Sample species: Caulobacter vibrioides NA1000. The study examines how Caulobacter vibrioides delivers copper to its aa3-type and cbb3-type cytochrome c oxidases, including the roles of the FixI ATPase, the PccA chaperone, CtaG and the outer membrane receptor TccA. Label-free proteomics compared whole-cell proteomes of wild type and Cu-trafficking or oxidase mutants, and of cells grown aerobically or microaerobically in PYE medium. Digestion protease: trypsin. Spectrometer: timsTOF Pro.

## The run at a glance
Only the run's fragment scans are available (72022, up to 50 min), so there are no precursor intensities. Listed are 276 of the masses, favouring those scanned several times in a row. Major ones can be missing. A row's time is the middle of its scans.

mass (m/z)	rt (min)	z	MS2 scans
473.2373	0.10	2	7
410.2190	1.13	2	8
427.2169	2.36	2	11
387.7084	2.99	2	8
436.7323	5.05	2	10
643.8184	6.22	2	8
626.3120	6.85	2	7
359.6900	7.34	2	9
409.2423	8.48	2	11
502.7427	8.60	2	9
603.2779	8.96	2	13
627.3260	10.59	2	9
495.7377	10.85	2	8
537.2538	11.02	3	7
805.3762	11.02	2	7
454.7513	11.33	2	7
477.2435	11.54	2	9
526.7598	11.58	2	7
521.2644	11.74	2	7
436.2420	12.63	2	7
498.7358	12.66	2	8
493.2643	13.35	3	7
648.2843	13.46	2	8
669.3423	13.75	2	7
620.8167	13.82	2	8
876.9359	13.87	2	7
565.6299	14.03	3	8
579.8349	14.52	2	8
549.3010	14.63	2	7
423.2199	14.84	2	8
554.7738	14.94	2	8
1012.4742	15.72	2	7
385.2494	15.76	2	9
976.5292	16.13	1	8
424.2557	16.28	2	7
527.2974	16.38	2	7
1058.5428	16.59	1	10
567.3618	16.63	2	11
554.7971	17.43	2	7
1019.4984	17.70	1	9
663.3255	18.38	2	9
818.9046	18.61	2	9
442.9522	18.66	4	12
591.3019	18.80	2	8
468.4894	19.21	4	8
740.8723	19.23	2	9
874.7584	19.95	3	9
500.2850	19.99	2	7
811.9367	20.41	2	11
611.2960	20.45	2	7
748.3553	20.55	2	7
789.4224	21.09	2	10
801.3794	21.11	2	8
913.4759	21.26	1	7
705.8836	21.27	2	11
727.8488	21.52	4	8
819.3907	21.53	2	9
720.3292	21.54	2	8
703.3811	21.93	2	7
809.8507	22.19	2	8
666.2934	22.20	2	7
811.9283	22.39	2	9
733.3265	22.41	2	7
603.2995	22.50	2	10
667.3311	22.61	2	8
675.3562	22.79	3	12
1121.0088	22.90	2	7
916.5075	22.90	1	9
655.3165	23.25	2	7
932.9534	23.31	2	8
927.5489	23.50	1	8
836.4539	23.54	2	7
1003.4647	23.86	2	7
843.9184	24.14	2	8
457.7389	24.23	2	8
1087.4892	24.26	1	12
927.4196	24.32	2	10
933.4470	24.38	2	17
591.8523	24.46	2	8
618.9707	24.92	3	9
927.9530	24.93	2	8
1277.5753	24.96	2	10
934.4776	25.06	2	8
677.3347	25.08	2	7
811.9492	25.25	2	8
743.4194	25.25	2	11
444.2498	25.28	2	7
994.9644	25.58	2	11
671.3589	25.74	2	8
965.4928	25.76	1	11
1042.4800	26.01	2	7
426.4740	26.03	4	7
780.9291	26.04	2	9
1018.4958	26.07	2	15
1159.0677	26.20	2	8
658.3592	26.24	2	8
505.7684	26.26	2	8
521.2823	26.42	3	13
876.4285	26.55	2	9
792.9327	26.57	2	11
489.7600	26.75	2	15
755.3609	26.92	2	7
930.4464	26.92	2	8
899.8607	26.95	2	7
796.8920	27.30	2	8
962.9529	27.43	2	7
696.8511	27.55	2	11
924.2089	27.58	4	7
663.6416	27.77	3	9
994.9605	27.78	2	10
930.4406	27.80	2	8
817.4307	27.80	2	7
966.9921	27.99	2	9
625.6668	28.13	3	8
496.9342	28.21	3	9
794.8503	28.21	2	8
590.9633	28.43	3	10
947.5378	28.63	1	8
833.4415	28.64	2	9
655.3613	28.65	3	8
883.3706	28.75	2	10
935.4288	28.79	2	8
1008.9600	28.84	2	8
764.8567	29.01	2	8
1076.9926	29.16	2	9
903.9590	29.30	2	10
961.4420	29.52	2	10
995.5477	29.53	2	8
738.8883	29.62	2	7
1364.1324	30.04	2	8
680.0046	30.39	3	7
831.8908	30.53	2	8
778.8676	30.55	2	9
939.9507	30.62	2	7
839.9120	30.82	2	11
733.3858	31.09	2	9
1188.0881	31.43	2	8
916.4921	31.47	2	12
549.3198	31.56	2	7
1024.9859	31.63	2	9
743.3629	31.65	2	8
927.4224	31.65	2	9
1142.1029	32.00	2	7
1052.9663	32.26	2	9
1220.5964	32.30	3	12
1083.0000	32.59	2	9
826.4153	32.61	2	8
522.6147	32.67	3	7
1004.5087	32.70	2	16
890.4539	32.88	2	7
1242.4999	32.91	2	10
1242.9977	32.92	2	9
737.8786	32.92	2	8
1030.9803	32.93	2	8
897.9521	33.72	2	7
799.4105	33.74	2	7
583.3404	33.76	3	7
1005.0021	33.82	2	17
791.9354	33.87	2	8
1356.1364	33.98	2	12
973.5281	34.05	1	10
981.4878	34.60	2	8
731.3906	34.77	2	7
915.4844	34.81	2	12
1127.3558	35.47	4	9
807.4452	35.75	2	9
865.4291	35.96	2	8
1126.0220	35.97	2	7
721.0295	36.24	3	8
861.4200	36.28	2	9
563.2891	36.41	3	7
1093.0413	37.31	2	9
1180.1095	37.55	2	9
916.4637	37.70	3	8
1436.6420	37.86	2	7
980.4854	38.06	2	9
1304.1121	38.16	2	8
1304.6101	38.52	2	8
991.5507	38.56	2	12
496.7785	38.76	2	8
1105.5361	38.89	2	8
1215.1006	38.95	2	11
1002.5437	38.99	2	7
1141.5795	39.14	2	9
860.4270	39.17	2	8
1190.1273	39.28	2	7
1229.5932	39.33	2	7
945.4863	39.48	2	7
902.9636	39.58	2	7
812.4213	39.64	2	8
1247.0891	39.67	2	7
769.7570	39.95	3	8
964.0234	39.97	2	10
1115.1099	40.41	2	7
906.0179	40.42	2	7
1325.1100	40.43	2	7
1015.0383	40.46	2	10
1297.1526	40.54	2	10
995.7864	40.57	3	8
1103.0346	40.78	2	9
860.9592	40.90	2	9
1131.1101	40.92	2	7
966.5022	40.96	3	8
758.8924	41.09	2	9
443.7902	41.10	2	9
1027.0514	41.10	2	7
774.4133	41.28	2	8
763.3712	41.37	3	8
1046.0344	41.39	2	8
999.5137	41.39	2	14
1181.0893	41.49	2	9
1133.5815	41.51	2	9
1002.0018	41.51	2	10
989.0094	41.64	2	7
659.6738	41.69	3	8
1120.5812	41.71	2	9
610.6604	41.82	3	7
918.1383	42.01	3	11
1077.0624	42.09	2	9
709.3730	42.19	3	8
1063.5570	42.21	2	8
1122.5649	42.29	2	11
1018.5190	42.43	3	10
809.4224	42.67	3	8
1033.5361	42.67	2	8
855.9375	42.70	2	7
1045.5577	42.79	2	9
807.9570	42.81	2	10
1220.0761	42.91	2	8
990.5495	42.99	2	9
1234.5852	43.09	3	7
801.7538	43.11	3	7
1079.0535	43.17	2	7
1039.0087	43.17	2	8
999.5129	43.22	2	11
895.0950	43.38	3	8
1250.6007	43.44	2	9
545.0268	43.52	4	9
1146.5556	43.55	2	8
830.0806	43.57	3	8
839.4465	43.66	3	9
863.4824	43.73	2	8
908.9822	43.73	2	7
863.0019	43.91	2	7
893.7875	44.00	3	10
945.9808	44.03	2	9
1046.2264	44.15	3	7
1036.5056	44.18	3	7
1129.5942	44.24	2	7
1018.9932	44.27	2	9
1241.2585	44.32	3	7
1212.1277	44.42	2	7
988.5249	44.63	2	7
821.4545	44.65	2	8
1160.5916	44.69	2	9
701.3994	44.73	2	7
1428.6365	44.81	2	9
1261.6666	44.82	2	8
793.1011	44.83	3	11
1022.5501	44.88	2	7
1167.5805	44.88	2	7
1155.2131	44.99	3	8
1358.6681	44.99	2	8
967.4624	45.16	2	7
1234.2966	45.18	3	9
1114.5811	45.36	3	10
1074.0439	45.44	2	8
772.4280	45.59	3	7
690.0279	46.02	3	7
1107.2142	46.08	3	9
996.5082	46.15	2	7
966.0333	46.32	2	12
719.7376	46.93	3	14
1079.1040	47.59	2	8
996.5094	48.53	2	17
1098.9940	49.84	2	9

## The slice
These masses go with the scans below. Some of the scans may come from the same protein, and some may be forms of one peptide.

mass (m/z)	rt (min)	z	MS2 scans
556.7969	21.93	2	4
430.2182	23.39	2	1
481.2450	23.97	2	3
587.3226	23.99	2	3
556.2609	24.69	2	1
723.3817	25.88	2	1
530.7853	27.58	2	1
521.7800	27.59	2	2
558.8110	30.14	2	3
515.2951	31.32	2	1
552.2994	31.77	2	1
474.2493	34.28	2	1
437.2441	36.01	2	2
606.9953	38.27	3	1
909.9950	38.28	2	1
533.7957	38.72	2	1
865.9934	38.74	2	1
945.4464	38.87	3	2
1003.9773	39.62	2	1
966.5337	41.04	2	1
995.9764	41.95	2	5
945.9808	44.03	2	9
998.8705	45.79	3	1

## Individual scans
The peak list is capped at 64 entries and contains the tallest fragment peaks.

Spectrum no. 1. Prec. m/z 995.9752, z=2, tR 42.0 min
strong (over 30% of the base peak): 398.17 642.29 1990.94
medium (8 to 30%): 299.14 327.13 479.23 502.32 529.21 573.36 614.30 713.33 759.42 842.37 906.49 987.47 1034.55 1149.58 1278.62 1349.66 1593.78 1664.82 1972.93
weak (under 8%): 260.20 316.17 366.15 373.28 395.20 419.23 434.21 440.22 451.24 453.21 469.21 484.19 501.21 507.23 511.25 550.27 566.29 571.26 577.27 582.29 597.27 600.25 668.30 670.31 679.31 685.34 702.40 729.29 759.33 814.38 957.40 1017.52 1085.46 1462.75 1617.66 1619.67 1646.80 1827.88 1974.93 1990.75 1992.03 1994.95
What each peak is: y2 260.20 | y3 373.28 | y4 502.32 | y5 573.36 | y6 702.40 | y7 759.42 | y8 906.49 | y9 1034.55 | y10 1149.58 | y11 1278.62 | y12 1349.66 | y13 1462.75 | y14 1593.78 | y15 1664.82 | y16 1827.88 | b2 327.13 | b3 398.17 | b4 529.21 | b5 642.29 | b6 713.33 | b7 842.37 | b8 957.40 | b9 1085.46 | y9-NH3 1017.52 | y15-H2O 1646.80 | a2 299.14 | a4 501.21 | a5 614.30 | a6 685.34 | precursor-NH3++ 987.47 | precursor 1990.94 | internal AML 316.17 | internal YAM 366.15 | internal YAML 479.23
Best match: YYAMLAEDQFGEAEILK
Reliability: firm, 99%
From: Bifunctional protein PutA (putA, A0A0H3C5Q1)

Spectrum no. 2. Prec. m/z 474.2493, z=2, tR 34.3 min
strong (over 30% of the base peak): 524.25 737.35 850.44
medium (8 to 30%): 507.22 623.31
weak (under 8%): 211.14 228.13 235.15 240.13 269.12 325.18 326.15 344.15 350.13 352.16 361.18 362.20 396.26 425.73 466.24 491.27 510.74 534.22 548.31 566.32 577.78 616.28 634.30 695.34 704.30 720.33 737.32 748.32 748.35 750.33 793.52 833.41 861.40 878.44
What each peak is: y3 361.18 | y4 524.25 | y5 623.31 | y6 737.35 | y7 850.44 | y7++ 425.73 | b2 211.14 | b3 325.18 | y3-NH3 344.15 | y4-NH3 507.22 | y6-NH3 720.33 | y7-NH3 833.41 | internal IN 228.13 | internal YGE 350.13
Best match: PINVYGER
Reliability: firm, 99%
From: Bifunctional protein PutA (putA, A0A0H3C5Q1)

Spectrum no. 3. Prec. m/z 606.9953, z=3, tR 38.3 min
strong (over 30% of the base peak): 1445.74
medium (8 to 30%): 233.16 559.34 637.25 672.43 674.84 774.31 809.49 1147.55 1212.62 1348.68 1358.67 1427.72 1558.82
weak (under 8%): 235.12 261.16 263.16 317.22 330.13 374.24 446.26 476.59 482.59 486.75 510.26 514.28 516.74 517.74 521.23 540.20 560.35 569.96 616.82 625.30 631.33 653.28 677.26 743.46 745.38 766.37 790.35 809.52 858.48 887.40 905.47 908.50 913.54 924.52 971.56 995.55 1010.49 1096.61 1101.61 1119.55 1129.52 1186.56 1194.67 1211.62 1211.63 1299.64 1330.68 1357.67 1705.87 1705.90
What each peak is: y3 317.22 | y4 446.26 | y5 559.34 | y6 672.43 | y7 809.49 | y8 924.52 | y9 995.55 | y11 1211.63 | y12 1348.68 | y12++ 674.84 | y13 1445.74 | y13+++ 482.59 | y14 1558.82 | y15 1705.90 | b2 261.16 | b3 374.24 | b9 1010.49 | b10 1147.55 | y12-H2O 1330.68 | y13-H2O 1427.72 | a2 233.16 | a10 1119.55 | internal PH 235.12 | internal PHDTAD 637.25
Best match: LFLPHDTADHIIEGLK
Reliability: firm, 99%
From: Bifunctional protein PutA (putA, A0A0H3C5Q1)

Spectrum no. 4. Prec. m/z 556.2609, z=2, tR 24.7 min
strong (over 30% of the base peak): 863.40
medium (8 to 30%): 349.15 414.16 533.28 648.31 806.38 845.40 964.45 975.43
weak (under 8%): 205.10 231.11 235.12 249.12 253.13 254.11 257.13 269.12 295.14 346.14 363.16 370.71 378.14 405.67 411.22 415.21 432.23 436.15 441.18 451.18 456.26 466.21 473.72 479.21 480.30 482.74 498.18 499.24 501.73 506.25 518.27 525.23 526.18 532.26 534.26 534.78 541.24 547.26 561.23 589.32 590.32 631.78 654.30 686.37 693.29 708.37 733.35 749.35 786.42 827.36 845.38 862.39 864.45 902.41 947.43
What each peak is: y3 432.23 | y4 533.28 | y5 648.31 | y6 749.35 | y7 806.38 | y8 863.40 | y9 964.45 | b2 249.12 | b4 363.16 | y3-NH3 415.21 | y8-H2O 845.40 | y9-NH3 947.43 | y9-H2O++ 473.72 | b2-H2O 231.11 | b6-H2O 561.23 | precursor-H2O++ 547.26
Best match: FTGGTDTAWR
Reliability: firm, 99%
From: Bifunctional protein PutA (putA, A0A0H3C5Q1)

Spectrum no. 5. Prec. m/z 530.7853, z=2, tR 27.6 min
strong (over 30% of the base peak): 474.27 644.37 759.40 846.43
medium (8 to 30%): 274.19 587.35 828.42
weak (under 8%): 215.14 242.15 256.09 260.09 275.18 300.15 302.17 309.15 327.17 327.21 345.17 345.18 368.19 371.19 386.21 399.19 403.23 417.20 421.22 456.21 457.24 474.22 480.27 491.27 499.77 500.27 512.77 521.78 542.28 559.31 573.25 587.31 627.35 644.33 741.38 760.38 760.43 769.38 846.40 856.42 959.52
What each peak is: y2 274.19 | y3 403.23 | y4 474.27 | y5 587.35 | y6 644.37 | y7 759.40 | y8 846.43 | y9 959.52 | y9++ 480.27 | b3 302.17 | b4 417.20 | b5 474.22 | b6 587.31 | y3-NH3 386.21 | y4-NH3 457.24 | y7-H2O 741.38 | y7-H2O++ 371.19 | y8-H2O 828.42 | b4-H2O 399.19 | b5-H2O 456.21 | b8-H2O 769.38 | a6 559.31 | precursor-H2O++ 521.78 | internal GIA 242.15 | internal SDG 260.09
Best match: TLSDGIAEVR
Reliability: firm, 99%
From: Bifunctional protein PutA (putA, A0A0H3C5Q1)

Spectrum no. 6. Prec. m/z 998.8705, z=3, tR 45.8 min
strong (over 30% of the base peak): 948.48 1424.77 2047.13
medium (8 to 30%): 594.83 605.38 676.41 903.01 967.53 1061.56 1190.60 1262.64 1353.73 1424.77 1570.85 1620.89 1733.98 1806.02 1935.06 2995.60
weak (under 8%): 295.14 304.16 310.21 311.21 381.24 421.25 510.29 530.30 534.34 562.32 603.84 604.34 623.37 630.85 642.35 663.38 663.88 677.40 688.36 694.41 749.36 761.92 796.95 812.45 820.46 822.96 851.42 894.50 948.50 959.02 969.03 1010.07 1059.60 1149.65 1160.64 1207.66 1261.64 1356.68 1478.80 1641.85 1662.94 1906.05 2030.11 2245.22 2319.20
What each peak is: y2 304.16 | y7 851.42 | y8 948.48 | y9 1061.56 | y10 1190.60 | y11 1261.64 | y14 1570.85 | y22 2319.20 | b4 421.25 | b5 534.34 | b6 605.38 | b7 676.41 | b12 1059.60 | b12++ 530.30 | b13++ 603.84 | b14 1353.73 | b15 1424.77 | b17 1620.89 | b18 1733.98 | b19++ 903.01 | b20++ 967.53 | b21 2047.13 | b23 2245.22 | y15-H2O++ 812.45 | b13-H2O++ 594.83 | internal FF 295.14 | internal PVL 310.21 | internal PVLAEI 623.37 | y11 13C 1262.64
Best match: VLHALAAPAGGTFFAPVLAEIPTADFLER
Reliability: firm, 99%
From: Bifunctional protein PutA (putA, A0A0H3C5Q1)

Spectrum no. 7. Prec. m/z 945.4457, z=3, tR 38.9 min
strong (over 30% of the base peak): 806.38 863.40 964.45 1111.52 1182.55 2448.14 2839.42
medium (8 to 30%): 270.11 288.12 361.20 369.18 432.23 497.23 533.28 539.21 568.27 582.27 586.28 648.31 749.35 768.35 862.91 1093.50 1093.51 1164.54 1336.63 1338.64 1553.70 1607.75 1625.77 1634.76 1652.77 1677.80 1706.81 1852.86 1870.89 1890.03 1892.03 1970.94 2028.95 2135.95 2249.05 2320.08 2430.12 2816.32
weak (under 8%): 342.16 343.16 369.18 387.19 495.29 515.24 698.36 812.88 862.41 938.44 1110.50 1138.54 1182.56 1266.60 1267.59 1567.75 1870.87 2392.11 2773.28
Relative to scan 4, this peptide measures about 1722.81 Da heavier. Shared peaks include that scan's y3, y4, y5, y6, y7, y8 and y9.
What each peak is: y2 361.20 | y3 432.23 | y4 533.28 | y5 648.31 | y6 749.35 | y7 806.38 | y8 863.40 | y9 964.45 | y10 1111.52 | y11 1182.55 | y13 1338.64 | y20 2135.95 | y21 2249.05 | y22 2320.08 | y24 2448.14 | b3 288.12 | b4 387.19 | b6 515.24 | b7 586.28 | b16 1553.70 | b17 1652.77 | b18++ 862.41 | b19 1870.89 | b21 2028.95 | y10-H2O 1093.51 | y11-H2O 1164.54 | y24-H2O 2430.12 | b3-H2O 270.11 | b4-H2O 369.18 | b6-H2O 497.23 | b7-H2O 568.27 | b16-H2O++ 768.35 | b17-H2O 1634.76 | b19-H2O 1852.86 | internal DGVA 343.16 | b18++ 13C 862.91
Best match: GETVGAALTSHEDLDGVAFTGGTDTAWR
Reliability: firm, 99%
From: Bifunctional protein PutA (putA, A0A0H3C5Q1)

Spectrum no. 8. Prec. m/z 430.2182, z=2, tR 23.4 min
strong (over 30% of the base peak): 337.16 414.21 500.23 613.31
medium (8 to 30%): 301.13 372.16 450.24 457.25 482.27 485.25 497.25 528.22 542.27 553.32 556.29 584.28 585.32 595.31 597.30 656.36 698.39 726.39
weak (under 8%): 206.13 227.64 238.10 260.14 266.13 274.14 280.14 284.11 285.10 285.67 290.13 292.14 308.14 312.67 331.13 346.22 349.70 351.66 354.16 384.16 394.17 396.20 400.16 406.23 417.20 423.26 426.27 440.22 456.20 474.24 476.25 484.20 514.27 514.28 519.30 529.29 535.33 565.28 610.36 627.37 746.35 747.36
What each peak is: y6++ 292.14 | y7 746.35 | b3 414.21 | b4 485.25 | b5 556.29 | b6 613.31 | b7 726.39 | y6-H2O 565.28 | b3-H2O 396.20 | a4 457.25 | a7 698.39 | internal HAAG 337.16 | internal YHA 372.16
Best match: LYHAAGLD
Reliability: firm, 99%
From: Bifunctional protein PutA (putA, A0A0H3C5Q1)

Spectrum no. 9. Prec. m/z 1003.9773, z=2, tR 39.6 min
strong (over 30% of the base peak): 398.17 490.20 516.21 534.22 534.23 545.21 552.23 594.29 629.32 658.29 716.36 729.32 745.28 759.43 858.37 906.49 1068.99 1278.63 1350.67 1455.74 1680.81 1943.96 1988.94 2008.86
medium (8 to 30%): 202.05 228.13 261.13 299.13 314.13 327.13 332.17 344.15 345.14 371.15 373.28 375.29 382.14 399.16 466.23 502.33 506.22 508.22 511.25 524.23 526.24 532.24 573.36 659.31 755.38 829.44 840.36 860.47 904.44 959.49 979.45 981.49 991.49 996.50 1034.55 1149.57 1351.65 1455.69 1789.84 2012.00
Against scan 1, the neutral mass is about 16.00 Da heavier. The peaks in common include scan 1's y3, y4, y5, y7, y8, y9, y10 and y11. Moved by the same mass: that scan's b4 to 545.21, b5 to 658.29, b6 to 729.32, b7 to 858.37, y15 to 1680.81.
What each peak is: y3 373.28 | y4 502.33 | y5 573.36 | y7 759.43 | y8 906.49 | y9 1034.55 | y10 1149.57 | y11 1278.63 | y15 1680.81 | b2 327.13 | b3 398.17 | b4 545.21 | b5 658.29 | b6 729.32 | b7 858.37 | b7-H2O 840.36 | internal YAM[+15.9949] 382.14
Best match: YYAM[+15.9949]LAEDQFGEAEILK
Reliability: firm, 99%
From: Bifunctional protein PutA (putA, A0A0H3C5Q1)

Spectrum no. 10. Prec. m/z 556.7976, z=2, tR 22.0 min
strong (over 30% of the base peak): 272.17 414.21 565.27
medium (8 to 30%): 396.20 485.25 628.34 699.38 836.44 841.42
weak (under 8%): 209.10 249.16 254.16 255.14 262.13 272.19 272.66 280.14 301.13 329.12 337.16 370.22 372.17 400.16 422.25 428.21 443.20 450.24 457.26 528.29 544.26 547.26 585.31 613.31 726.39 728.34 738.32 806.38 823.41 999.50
Compared with scan 8, the neutral mass is about 253.16 Da heavier. Recurring here: scan 8's b3, b4, b6 and b7. Shifted by that mass: that scan's y7 to 999.50 (y9 here).
What each peak is: y2 272.17 | y6 628.34 | y7 699.38 | y8 836.44 | y9 999.50 | b3 414.21 | b4 485.25 | b6 613.31 | b7 726.39 | b8 841.42 | y2-H2O 254.16 | y2-NH3 255.14 | b3-H2O 396.20 | b8-H2O 823.41 | a2 249.16 | a4 457.26 | a6 585.31 | internal HA 209.10 | internal HAA 280.14 | internal YH 301.13 | internal HAAG 337.16 | internal YHA 372.17 | internal YHAA 443.20
Best match: LYHAAGLDPR
Reliability: firm, 99%
From: Bifunctional protein PutA (putA, A0A0H3C5Q1)

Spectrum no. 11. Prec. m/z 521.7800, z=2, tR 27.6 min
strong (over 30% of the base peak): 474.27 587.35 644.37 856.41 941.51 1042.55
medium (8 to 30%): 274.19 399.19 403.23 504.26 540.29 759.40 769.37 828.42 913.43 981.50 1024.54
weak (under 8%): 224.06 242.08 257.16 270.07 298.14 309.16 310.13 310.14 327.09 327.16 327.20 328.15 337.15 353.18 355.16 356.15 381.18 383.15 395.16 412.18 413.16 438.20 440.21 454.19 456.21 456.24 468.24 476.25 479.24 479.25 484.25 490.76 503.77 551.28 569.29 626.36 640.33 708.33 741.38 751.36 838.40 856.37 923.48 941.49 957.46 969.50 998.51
Relative to scan 5, this peptide measures about 18.01 Da lighter. Shared peaks include scan 5's y2, y3, y4, y5, y6 and y7. Shifted by that mass: that scan's b4 to 399.19, b5 to 456.21, b6 to 569.29, y8 to 828.42, y9 to 941.51.
What each peak is: y2 274.19 | y3 403.23 | y4 474.27 | y5 587.35 | y6 644.37 | y7 759.40 | y8 828.42 | y9 941.51 | b4 399.19 | b5 456.21 | b6 569.29 | b7 640.33 | b8 769.37 | y2-NH3 257.16 | y6-H2O 626.36 | y7-H2O 741.38 | y9-H2O 923.48 | b4-H2O 381.18 | b5-H2O 438.20 | b6-H2O 551.28 | b8-H2O 751.36 | precursor 1042.55 | internal S[-18.0106]DG-H2O 224.06 | internal S[-18.0106]DG 242.08 | internal LS[-18.0106]DG 355.16
Best match: TLS[-18.0106]DGIAEVR
Reliability: good, 85%
From: Bifunctional protein PutA (putA, A0A0H3C5Q1)

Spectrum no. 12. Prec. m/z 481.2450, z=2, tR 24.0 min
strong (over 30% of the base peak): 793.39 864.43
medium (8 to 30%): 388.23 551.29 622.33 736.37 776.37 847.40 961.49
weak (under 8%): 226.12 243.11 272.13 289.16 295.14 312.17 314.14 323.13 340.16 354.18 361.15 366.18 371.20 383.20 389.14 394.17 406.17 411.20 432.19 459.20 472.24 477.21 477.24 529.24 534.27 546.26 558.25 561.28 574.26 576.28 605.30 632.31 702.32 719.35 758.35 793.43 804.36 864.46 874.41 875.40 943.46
What each peak is: y2 289.16 | y3 388.23 | y4 551.29 | y5 622.33 | y6 736.37 | y7 793.39 | y8 864.43 | b3 226.12 | b4 340.16 | b5 411.20 | b6 574.26 | y2-NH3 272.13 | y3-NH3 371.20 | y4-NH3 534.27 | y5-NH3 605.30 | y6-NH3 719.35 | y7-NH3 776.37 | y8-NH3 847.40 | b4-NH3 323.13 | b5-NH3 394.17 | a4 312.17 | a5 383.20 | a6 546.26 | precursor-H2O++ 472.24 | precursor 961.49 | internal AGN 243.11 | internal AGNA 314.14 | internal GNAY 406.17
Best match: PAGNAYVNR
Reliability: firm, 99%
From: Bifunctional protein PutA (putA, A0A0H3C5Q1)

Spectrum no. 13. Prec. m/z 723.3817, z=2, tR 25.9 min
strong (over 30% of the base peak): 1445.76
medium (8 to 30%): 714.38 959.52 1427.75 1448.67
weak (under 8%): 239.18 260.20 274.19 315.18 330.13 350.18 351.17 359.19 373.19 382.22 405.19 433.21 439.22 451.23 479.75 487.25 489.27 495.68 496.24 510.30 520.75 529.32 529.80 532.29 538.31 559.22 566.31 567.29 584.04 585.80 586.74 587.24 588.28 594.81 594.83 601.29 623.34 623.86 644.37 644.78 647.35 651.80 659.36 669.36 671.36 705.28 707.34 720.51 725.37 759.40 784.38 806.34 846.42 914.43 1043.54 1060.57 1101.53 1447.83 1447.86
Against scan 5, this peptide measures about 385.19 Da heavier. Recurring here: scan 5's y2, y6, y7, y8 and y9.
What each peak is: y2 274.19 | y6 644.37 | y7 759.40 | y8 846.42 | y9 959.52 | y10 1060.57 | y11++ 594.83 | y12++ 623.34 | b5 487.25 | b11 1043.54 | b7-H2O 669.36 | b8-H2O 784.38 | precursor-H2O++ 714.38 | precursor 1445.76
Best match: EAGKTLSDGIAEVR
Reliability: firm, 99%
From: Bifunctional protein PutA (putA, A0A0H3C5Q1)

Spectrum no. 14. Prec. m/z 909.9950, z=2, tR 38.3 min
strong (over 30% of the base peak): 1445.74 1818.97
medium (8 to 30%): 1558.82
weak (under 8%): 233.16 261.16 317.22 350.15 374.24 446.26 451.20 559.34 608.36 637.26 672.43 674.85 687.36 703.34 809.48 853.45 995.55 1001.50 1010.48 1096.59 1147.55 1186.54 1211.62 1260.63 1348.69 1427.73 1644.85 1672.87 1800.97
Same neutral mass as scan 3, in a different charge state and at about the same time. The peaks in common include that scan's y6, y7, y9, y11, y12, y12++, y13 and y14.
What each peak is: y3 317.22 | y4 446.26 | y5 559.34 | y6 672.43 | y7 809.48 | y9 995.55 | y10 1096.59 | y11 1211.62 | y12 1348.69 | y12++ 674.85 | y13 1445.74 | y14 1558.82 | y15++ 853.45 | b2 261.16 | b3 374.24 | b5 608.36 | b9 1010.48 | b10 1147.55 | b11 1260.63 | b12++ 687.36 | b15 1672.87 | y13-H2O 1427.73 | a2 233.16 | precursor 1818.97 | internal PHD 350.15 | internal PHDTAD 637.26
Best match: LFLPHDTADHIIEGLK
Reliability: firm, 99%
From: Bifunctional protein PutA (putA, A0A0H3C5Q1)

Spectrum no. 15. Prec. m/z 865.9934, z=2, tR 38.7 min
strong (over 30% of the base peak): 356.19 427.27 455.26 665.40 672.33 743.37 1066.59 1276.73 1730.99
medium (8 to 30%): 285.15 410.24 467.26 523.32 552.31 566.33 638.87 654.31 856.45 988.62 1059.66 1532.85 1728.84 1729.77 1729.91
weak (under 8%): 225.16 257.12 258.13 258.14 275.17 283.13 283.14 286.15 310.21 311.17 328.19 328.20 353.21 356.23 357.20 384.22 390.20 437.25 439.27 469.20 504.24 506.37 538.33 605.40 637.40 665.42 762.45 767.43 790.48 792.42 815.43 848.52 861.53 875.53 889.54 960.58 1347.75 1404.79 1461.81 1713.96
What each peak is: y2 275.17 | y3 390.20 | y4 504.24 | y6 672.33 | y7 743.37 | y8 856.45 | y10 1066.59 | y12 1276.73 | y12++ 638.87 | y13 1347.75 | y14 1404.79 | y15 1461.81 | y16 1532.85 | b5 384.22 | b6 455.26 | b7 552.31 | b8 665.40 | b9 762.45 | b10 875.53 | b11 988.62 | b12 1059.66 | y2-NH3 258.14 | b6-H2O 437.25 | a6 427.27 | a8 637.40 | precursor 1730.99 | internal AGGA 257.12 | internal PAN 283.14 | internal VAGG 285.15 | internal PLPLIA 605.40
Best match: VVAGGAPLPLIAPANDQK
Reliability: firm, 99%
From: Bifunctional protein PutA (putA, A0A0H3C5Q1)

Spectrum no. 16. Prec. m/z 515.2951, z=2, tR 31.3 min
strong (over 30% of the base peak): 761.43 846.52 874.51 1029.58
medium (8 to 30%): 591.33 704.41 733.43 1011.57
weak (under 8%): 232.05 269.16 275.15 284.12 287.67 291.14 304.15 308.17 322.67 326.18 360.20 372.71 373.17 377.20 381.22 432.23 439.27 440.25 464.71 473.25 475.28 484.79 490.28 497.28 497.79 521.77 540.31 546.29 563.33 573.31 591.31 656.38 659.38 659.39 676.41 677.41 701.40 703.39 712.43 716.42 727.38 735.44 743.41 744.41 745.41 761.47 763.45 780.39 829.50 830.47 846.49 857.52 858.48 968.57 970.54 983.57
What each peak is: y2 269.16 | y3 326.18 | y4 439.27 | y5 540.31 | b3 377.20 | b4 490.28 | b5 591.33 | b6 704.41 | b7 761.43 | b7++ 381.22 | b8 874.51 | y3-H2O 308.17 | b4-NH3 473.25 | b5-H2O 573.31 | b7-H2O 743.41 | b7-NH3 744.41 | b7-NH3++ 372.71 | a5 563.33 | a6 676.41 | a7 733.43 | a8 846.52 | precursor 1029.58
Best match: RYGLTLGIH
Reliability: firm, 99%
From: Bifunctional protein PutA (putA, A0A0H3C5Q1)

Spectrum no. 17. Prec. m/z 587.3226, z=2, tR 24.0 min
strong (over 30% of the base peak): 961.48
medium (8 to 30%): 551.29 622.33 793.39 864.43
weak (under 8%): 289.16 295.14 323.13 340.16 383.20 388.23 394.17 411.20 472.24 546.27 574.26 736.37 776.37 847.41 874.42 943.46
Against scan 12, this peptide measures about 212.16 Da heavier. Shared peaks include that scan's y2, y3, y4, y5, y6, y7 and y8.
What each peak is: y2 289.16 | y3 388.23 | y4 551.29 | y5 622.33 | y6 736.37 | y7 793.39 | y8 864.43 | y9 961.48 | y7-NH3 776.37 | y8-NH3 847.41 | internal PAGN 340.16 | internal PAGNA 411.20 | internal PAGNAY 574.26
Best match: LVPAGNAYVNR
Reliability: firm, 99%
From: Bifunctional protein PutA (putA, A0A0H3C5Q1)

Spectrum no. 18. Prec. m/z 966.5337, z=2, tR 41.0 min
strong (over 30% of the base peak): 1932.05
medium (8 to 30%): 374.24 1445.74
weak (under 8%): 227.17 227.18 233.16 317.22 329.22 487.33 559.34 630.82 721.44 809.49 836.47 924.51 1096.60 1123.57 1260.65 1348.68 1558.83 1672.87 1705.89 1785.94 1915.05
Against scan 14, the neutral mass is about 113.08 Da heavier. Shared peaks include that scan's y3, y5, y7, y10, y12, y13 and y14. Shifted by that mass: scan 14's b2 to 374.24 (b3 here), b5 to 721.44 (b6 here), b9 to 1123.57 (b10 here), b10 to 1260.65 (b11 here), b15 to 1785.94 (b16 here).
What each peak is: y3 317.22 | y5 559.34 | y7 809.49 | y8 924.51 | y10 1096.60 | y12 1348.68 | y13 1445.74 | y14 1558.83 | y15 1705.89 | b2 227.18 | b3 374.24 | b4 487.33 | b6 721.44 | b7 836.47 | b10 1123.57 | b11 1260.65 | b11++ 630.82 | b15 1672.87 | b16 1785.94 | precursor 1932.05
Best match: LLFLPHDTADHIIEGLK
Reliability: firm, 99%
From: Bifunctional protein PutA (putA, A0A0H3C5Q1)

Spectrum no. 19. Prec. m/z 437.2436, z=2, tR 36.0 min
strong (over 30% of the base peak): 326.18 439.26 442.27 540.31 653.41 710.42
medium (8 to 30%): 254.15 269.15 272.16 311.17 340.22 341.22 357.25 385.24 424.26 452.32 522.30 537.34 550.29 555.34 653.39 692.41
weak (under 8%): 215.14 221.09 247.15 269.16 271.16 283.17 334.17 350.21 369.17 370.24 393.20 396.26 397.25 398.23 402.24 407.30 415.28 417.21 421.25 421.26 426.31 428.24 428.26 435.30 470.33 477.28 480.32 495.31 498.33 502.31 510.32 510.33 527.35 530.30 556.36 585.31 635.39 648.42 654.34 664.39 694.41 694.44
Compared with scan 16, this peptide measures about 156.10 Da lighter. Shared peaks include scan 16's y2, y3, y4 and y5. Moved by the same mass: scan 16's b3 to 221.09 (b2 here), b4 to 334.17 (b3 here).
What each peak is: y2 269.16 | y3 326.18 | y4 439.26 | y5 540.31 | y6 653.39 | y7 710.42 | b2 221.09 | b3 334.17 | y4-H2O 421.26 | y5-H2O 522.30 | y6-H2O 635.39 | y7-H2O 692.41 | b4-H2O 417.21 | b5-H2O 530.30 | precursor-H2O++ 428.24 | internal LT 215.14 | internal GLT-H2O 254.15 | internal GLT 272.16 | internal GLTL 385.24
Best match: YGLTLGIH
Reliability: firm, 99%
From: Bifunctional protein PutA (putA, A0A0H3C5Q1)

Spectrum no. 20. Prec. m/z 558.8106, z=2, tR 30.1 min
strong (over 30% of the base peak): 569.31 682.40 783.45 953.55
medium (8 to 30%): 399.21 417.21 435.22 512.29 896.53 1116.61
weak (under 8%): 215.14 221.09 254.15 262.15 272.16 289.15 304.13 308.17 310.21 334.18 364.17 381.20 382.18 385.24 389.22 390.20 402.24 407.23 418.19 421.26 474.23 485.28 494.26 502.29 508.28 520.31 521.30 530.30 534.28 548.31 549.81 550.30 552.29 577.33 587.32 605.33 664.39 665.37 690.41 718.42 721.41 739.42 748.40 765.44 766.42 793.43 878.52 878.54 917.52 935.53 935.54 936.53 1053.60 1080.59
Relative to scan 19, this peptide measures about 243.13 Da heavier. The peaks in common include that scan's b2 and b3. Shifted by that mass: that scan's y2 to 512.29 (y4 here), y3 to 569.31 (y5 here), y4 to 682.40 (y6 here), y5 to 783.45 (y7 here), y6 to 896.53 (y8 here).
What each peak is: y2 262.15 | y3 399.21 | y4 512.29 | y5 569.31 | y6 682.40 | y7 783.45 | y8 896.53 | y9 953.55 | b2 221.09 | b3 334.18 | b4 435.22 | b5 548.31 | b6 605.33 | b7 718.42 | y3-H2O 381.20 | y3-NH3 382.18 | y5-NH3 552.29 | y6-H2O 664.39 | y6-NH3 665.37 | y7-H2O 765.44 | y7-NH3 766.42 | y8-H2O 878.52 | y9-H2O 935.54 | y9-NH3 936.53 | b4-H2O 417.21 | b5-H2O 530.30 | b6-H2O 587.32 | a4 407.23 | a5 520.31 | a6 577.33 | precursor-H2O++ 549.81 | precursor-NH3++ 550.30 | precursor 1116.61 | internal LT 215.14 | internal GLT-H2O 254.15 | internal GLT 272.16 | internal GIH 308.17 | internal GLTL 385.24 | internal LGIH 421.26
Best match: YGLTLGIHSR
Reliability: firm, 99%
From: Bifunctional protein PutA (putA, A0A0H3C5Q1)

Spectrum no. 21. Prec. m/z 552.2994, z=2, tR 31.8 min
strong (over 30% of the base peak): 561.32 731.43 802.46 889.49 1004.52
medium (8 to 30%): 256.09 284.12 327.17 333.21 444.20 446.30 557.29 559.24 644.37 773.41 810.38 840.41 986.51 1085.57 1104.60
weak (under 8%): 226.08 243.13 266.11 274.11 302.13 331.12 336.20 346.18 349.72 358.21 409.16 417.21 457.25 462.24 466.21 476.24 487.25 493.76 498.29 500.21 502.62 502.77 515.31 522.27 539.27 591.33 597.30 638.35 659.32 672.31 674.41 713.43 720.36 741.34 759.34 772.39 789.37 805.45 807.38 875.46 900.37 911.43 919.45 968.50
What each peak is: y3 333.21 | y4 446.30 | y5 561.32 | y6 674.41 | y7 731.43 | y8 802.46 | y9 889.49 | y10 1004.52 | y10++ 502.77 | b3 302.13 | y7-H2O 713.43 | y10-H2O 986.51 | y10-H2O++ 493.76 | b3-H2O 284.12 | b9-H2O 840.41 | internal N[+0.9840]SAG 331.12
Best match: VN[+0.9840]SAGLDLSVK
Reliability: firm, 99%
From: Bifunctional protein PutA (putA, A0A0H3C5Q1)

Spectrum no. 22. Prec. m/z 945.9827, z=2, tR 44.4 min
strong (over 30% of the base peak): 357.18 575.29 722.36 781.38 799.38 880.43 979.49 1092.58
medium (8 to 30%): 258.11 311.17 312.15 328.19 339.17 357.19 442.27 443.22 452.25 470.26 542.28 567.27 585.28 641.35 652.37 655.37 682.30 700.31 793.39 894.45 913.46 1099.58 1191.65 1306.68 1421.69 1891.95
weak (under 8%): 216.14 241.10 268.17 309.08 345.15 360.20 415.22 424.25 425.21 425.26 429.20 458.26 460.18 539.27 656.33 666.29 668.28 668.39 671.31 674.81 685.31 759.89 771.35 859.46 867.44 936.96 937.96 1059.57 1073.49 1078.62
What each peak is: y3 360.20 | y6 575.29 | y7 722.36 | y8 793.39 | y9 880.43 | y10 979.49 | y11 1092.58 | y12 1191.65 | y13 1306.68 | y14 1421.69 | b2 258.11 | b3 357.18 | b4 470.26 | b5 585.28 | b6 700.31 | b7 799.38 | b3-H2O 339.17 | b4-H2O 452.25 | b5-H2O 567.27 | b6-H2O 682.30 | b7-H2O 781.38 | b8-H2O 894.45 | a4 442.27 | precursor-H2O++ 936.96 | internal VID 328.19 | internal VIDD 443.22
Best match: EQVIDDVIVSAFGSAGQR
Reliability: firm, 99%
From: Bifunctional protein PutA (putA, A0A0H3C5Q1)

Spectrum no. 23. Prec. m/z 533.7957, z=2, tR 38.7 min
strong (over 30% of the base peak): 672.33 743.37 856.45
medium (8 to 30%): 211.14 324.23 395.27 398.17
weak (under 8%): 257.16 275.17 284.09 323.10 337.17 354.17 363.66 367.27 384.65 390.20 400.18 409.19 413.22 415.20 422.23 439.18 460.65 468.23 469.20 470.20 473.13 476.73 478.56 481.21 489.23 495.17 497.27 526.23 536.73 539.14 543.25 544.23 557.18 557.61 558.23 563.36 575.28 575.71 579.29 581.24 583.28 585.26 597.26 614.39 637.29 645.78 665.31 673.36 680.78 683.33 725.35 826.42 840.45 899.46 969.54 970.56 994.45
Compared with scan 15, the neutral mass is about 664.40 Da lighter. The peaks in common include that scan's y3, y6, y7 and y8. Moved by the same mass: that scan's b10 to 211.14 (b2 here), b11 to 324.23 (b3 here), b12 to 395.27 (b4 here).
What each peak is: y3 390.20 | y5 575.28 | y6 672.33 | y7 743.37 | y8 856.45 | y9 969.54 | b2 211.14 | b3 324.23 | b4 395.27 | b6 563.36 | y7-H2O 725.35 | a4 367.27 | internal APAN 354.17 | internal PAND 398.17 | internal PANDQ 526.23
Best match: PLIAPANDQK
Reliability: firm, 99%
From: Bifunctional protein PutA (putA, A0A0H3C5Q1)

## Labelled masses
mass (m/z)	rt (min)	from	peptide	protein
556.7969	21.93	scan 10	LYHAAGLDPR	putA
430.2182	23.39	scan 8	LYHAAGLD	putA
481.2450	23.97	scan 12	PAGNAYVNR	putA
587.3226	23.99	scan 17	LVPAGNAYVNR	putA
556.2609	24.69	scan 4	FTGGTDTAWR	putA
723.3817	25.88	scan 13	EAGKTLSDGIAEVR	putA
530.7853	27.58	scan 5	TLSDGIAEVR	putA
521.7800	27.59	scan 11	TLS[-18.0106]DGIAEVR	putA
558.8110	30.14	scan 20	YGLTLGIHSR	putA
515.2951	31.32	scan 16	RYGLTLGIH	putA
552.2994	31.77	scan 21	VN[+0.9840]SAGLDLSVK	putA
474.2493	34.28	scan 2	PINVYGER	putA
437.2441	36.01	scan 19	YGLTLGIH	putA
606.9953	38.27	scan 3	LFLPHDTADHIIEGLK	putA
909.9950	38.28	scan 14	LFLPHDTADHIIEGLK	putA
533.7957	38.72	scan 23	PLIAPANDQK	putA
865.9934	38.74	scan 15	VVAGGAPLPLIAPANDQK	putA
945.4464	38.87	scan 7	GETVGAALTSHEDLDGVAFTGGTDTAWR	putA
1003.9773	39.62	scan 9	YYAM[+15.9949]LAEDQFGEAEILK	putA
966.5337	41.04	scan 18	LLFLPHDTADHIIEGLK	putA
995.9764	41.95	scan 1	YYAMLAEDQFGEAEILK	putA
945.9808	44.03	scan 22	EQVIDDVIVSAFGSAGQR	putA
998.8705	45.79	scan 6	VLHALAAPAGGTFFAPVLAEIPTADFLER	putA

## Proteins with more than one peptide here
- Scans 1, 2, 3, 4, 5, 6, 7, 8, 9, 10, 11, 12, 13, 14, 15, 16, 17, 18, 19, 20, 21, 22 and 23: 20 peptides of Bifunctional protein PutA (putA, A0A0H3C5Q1). These scans cover residues 503-510, 512-522, 550-567, 627-640, 648-664, 726-735, 744-771, 805-822, 828-844, 887-915, 943-953 and 964-974 of its 1029 residues.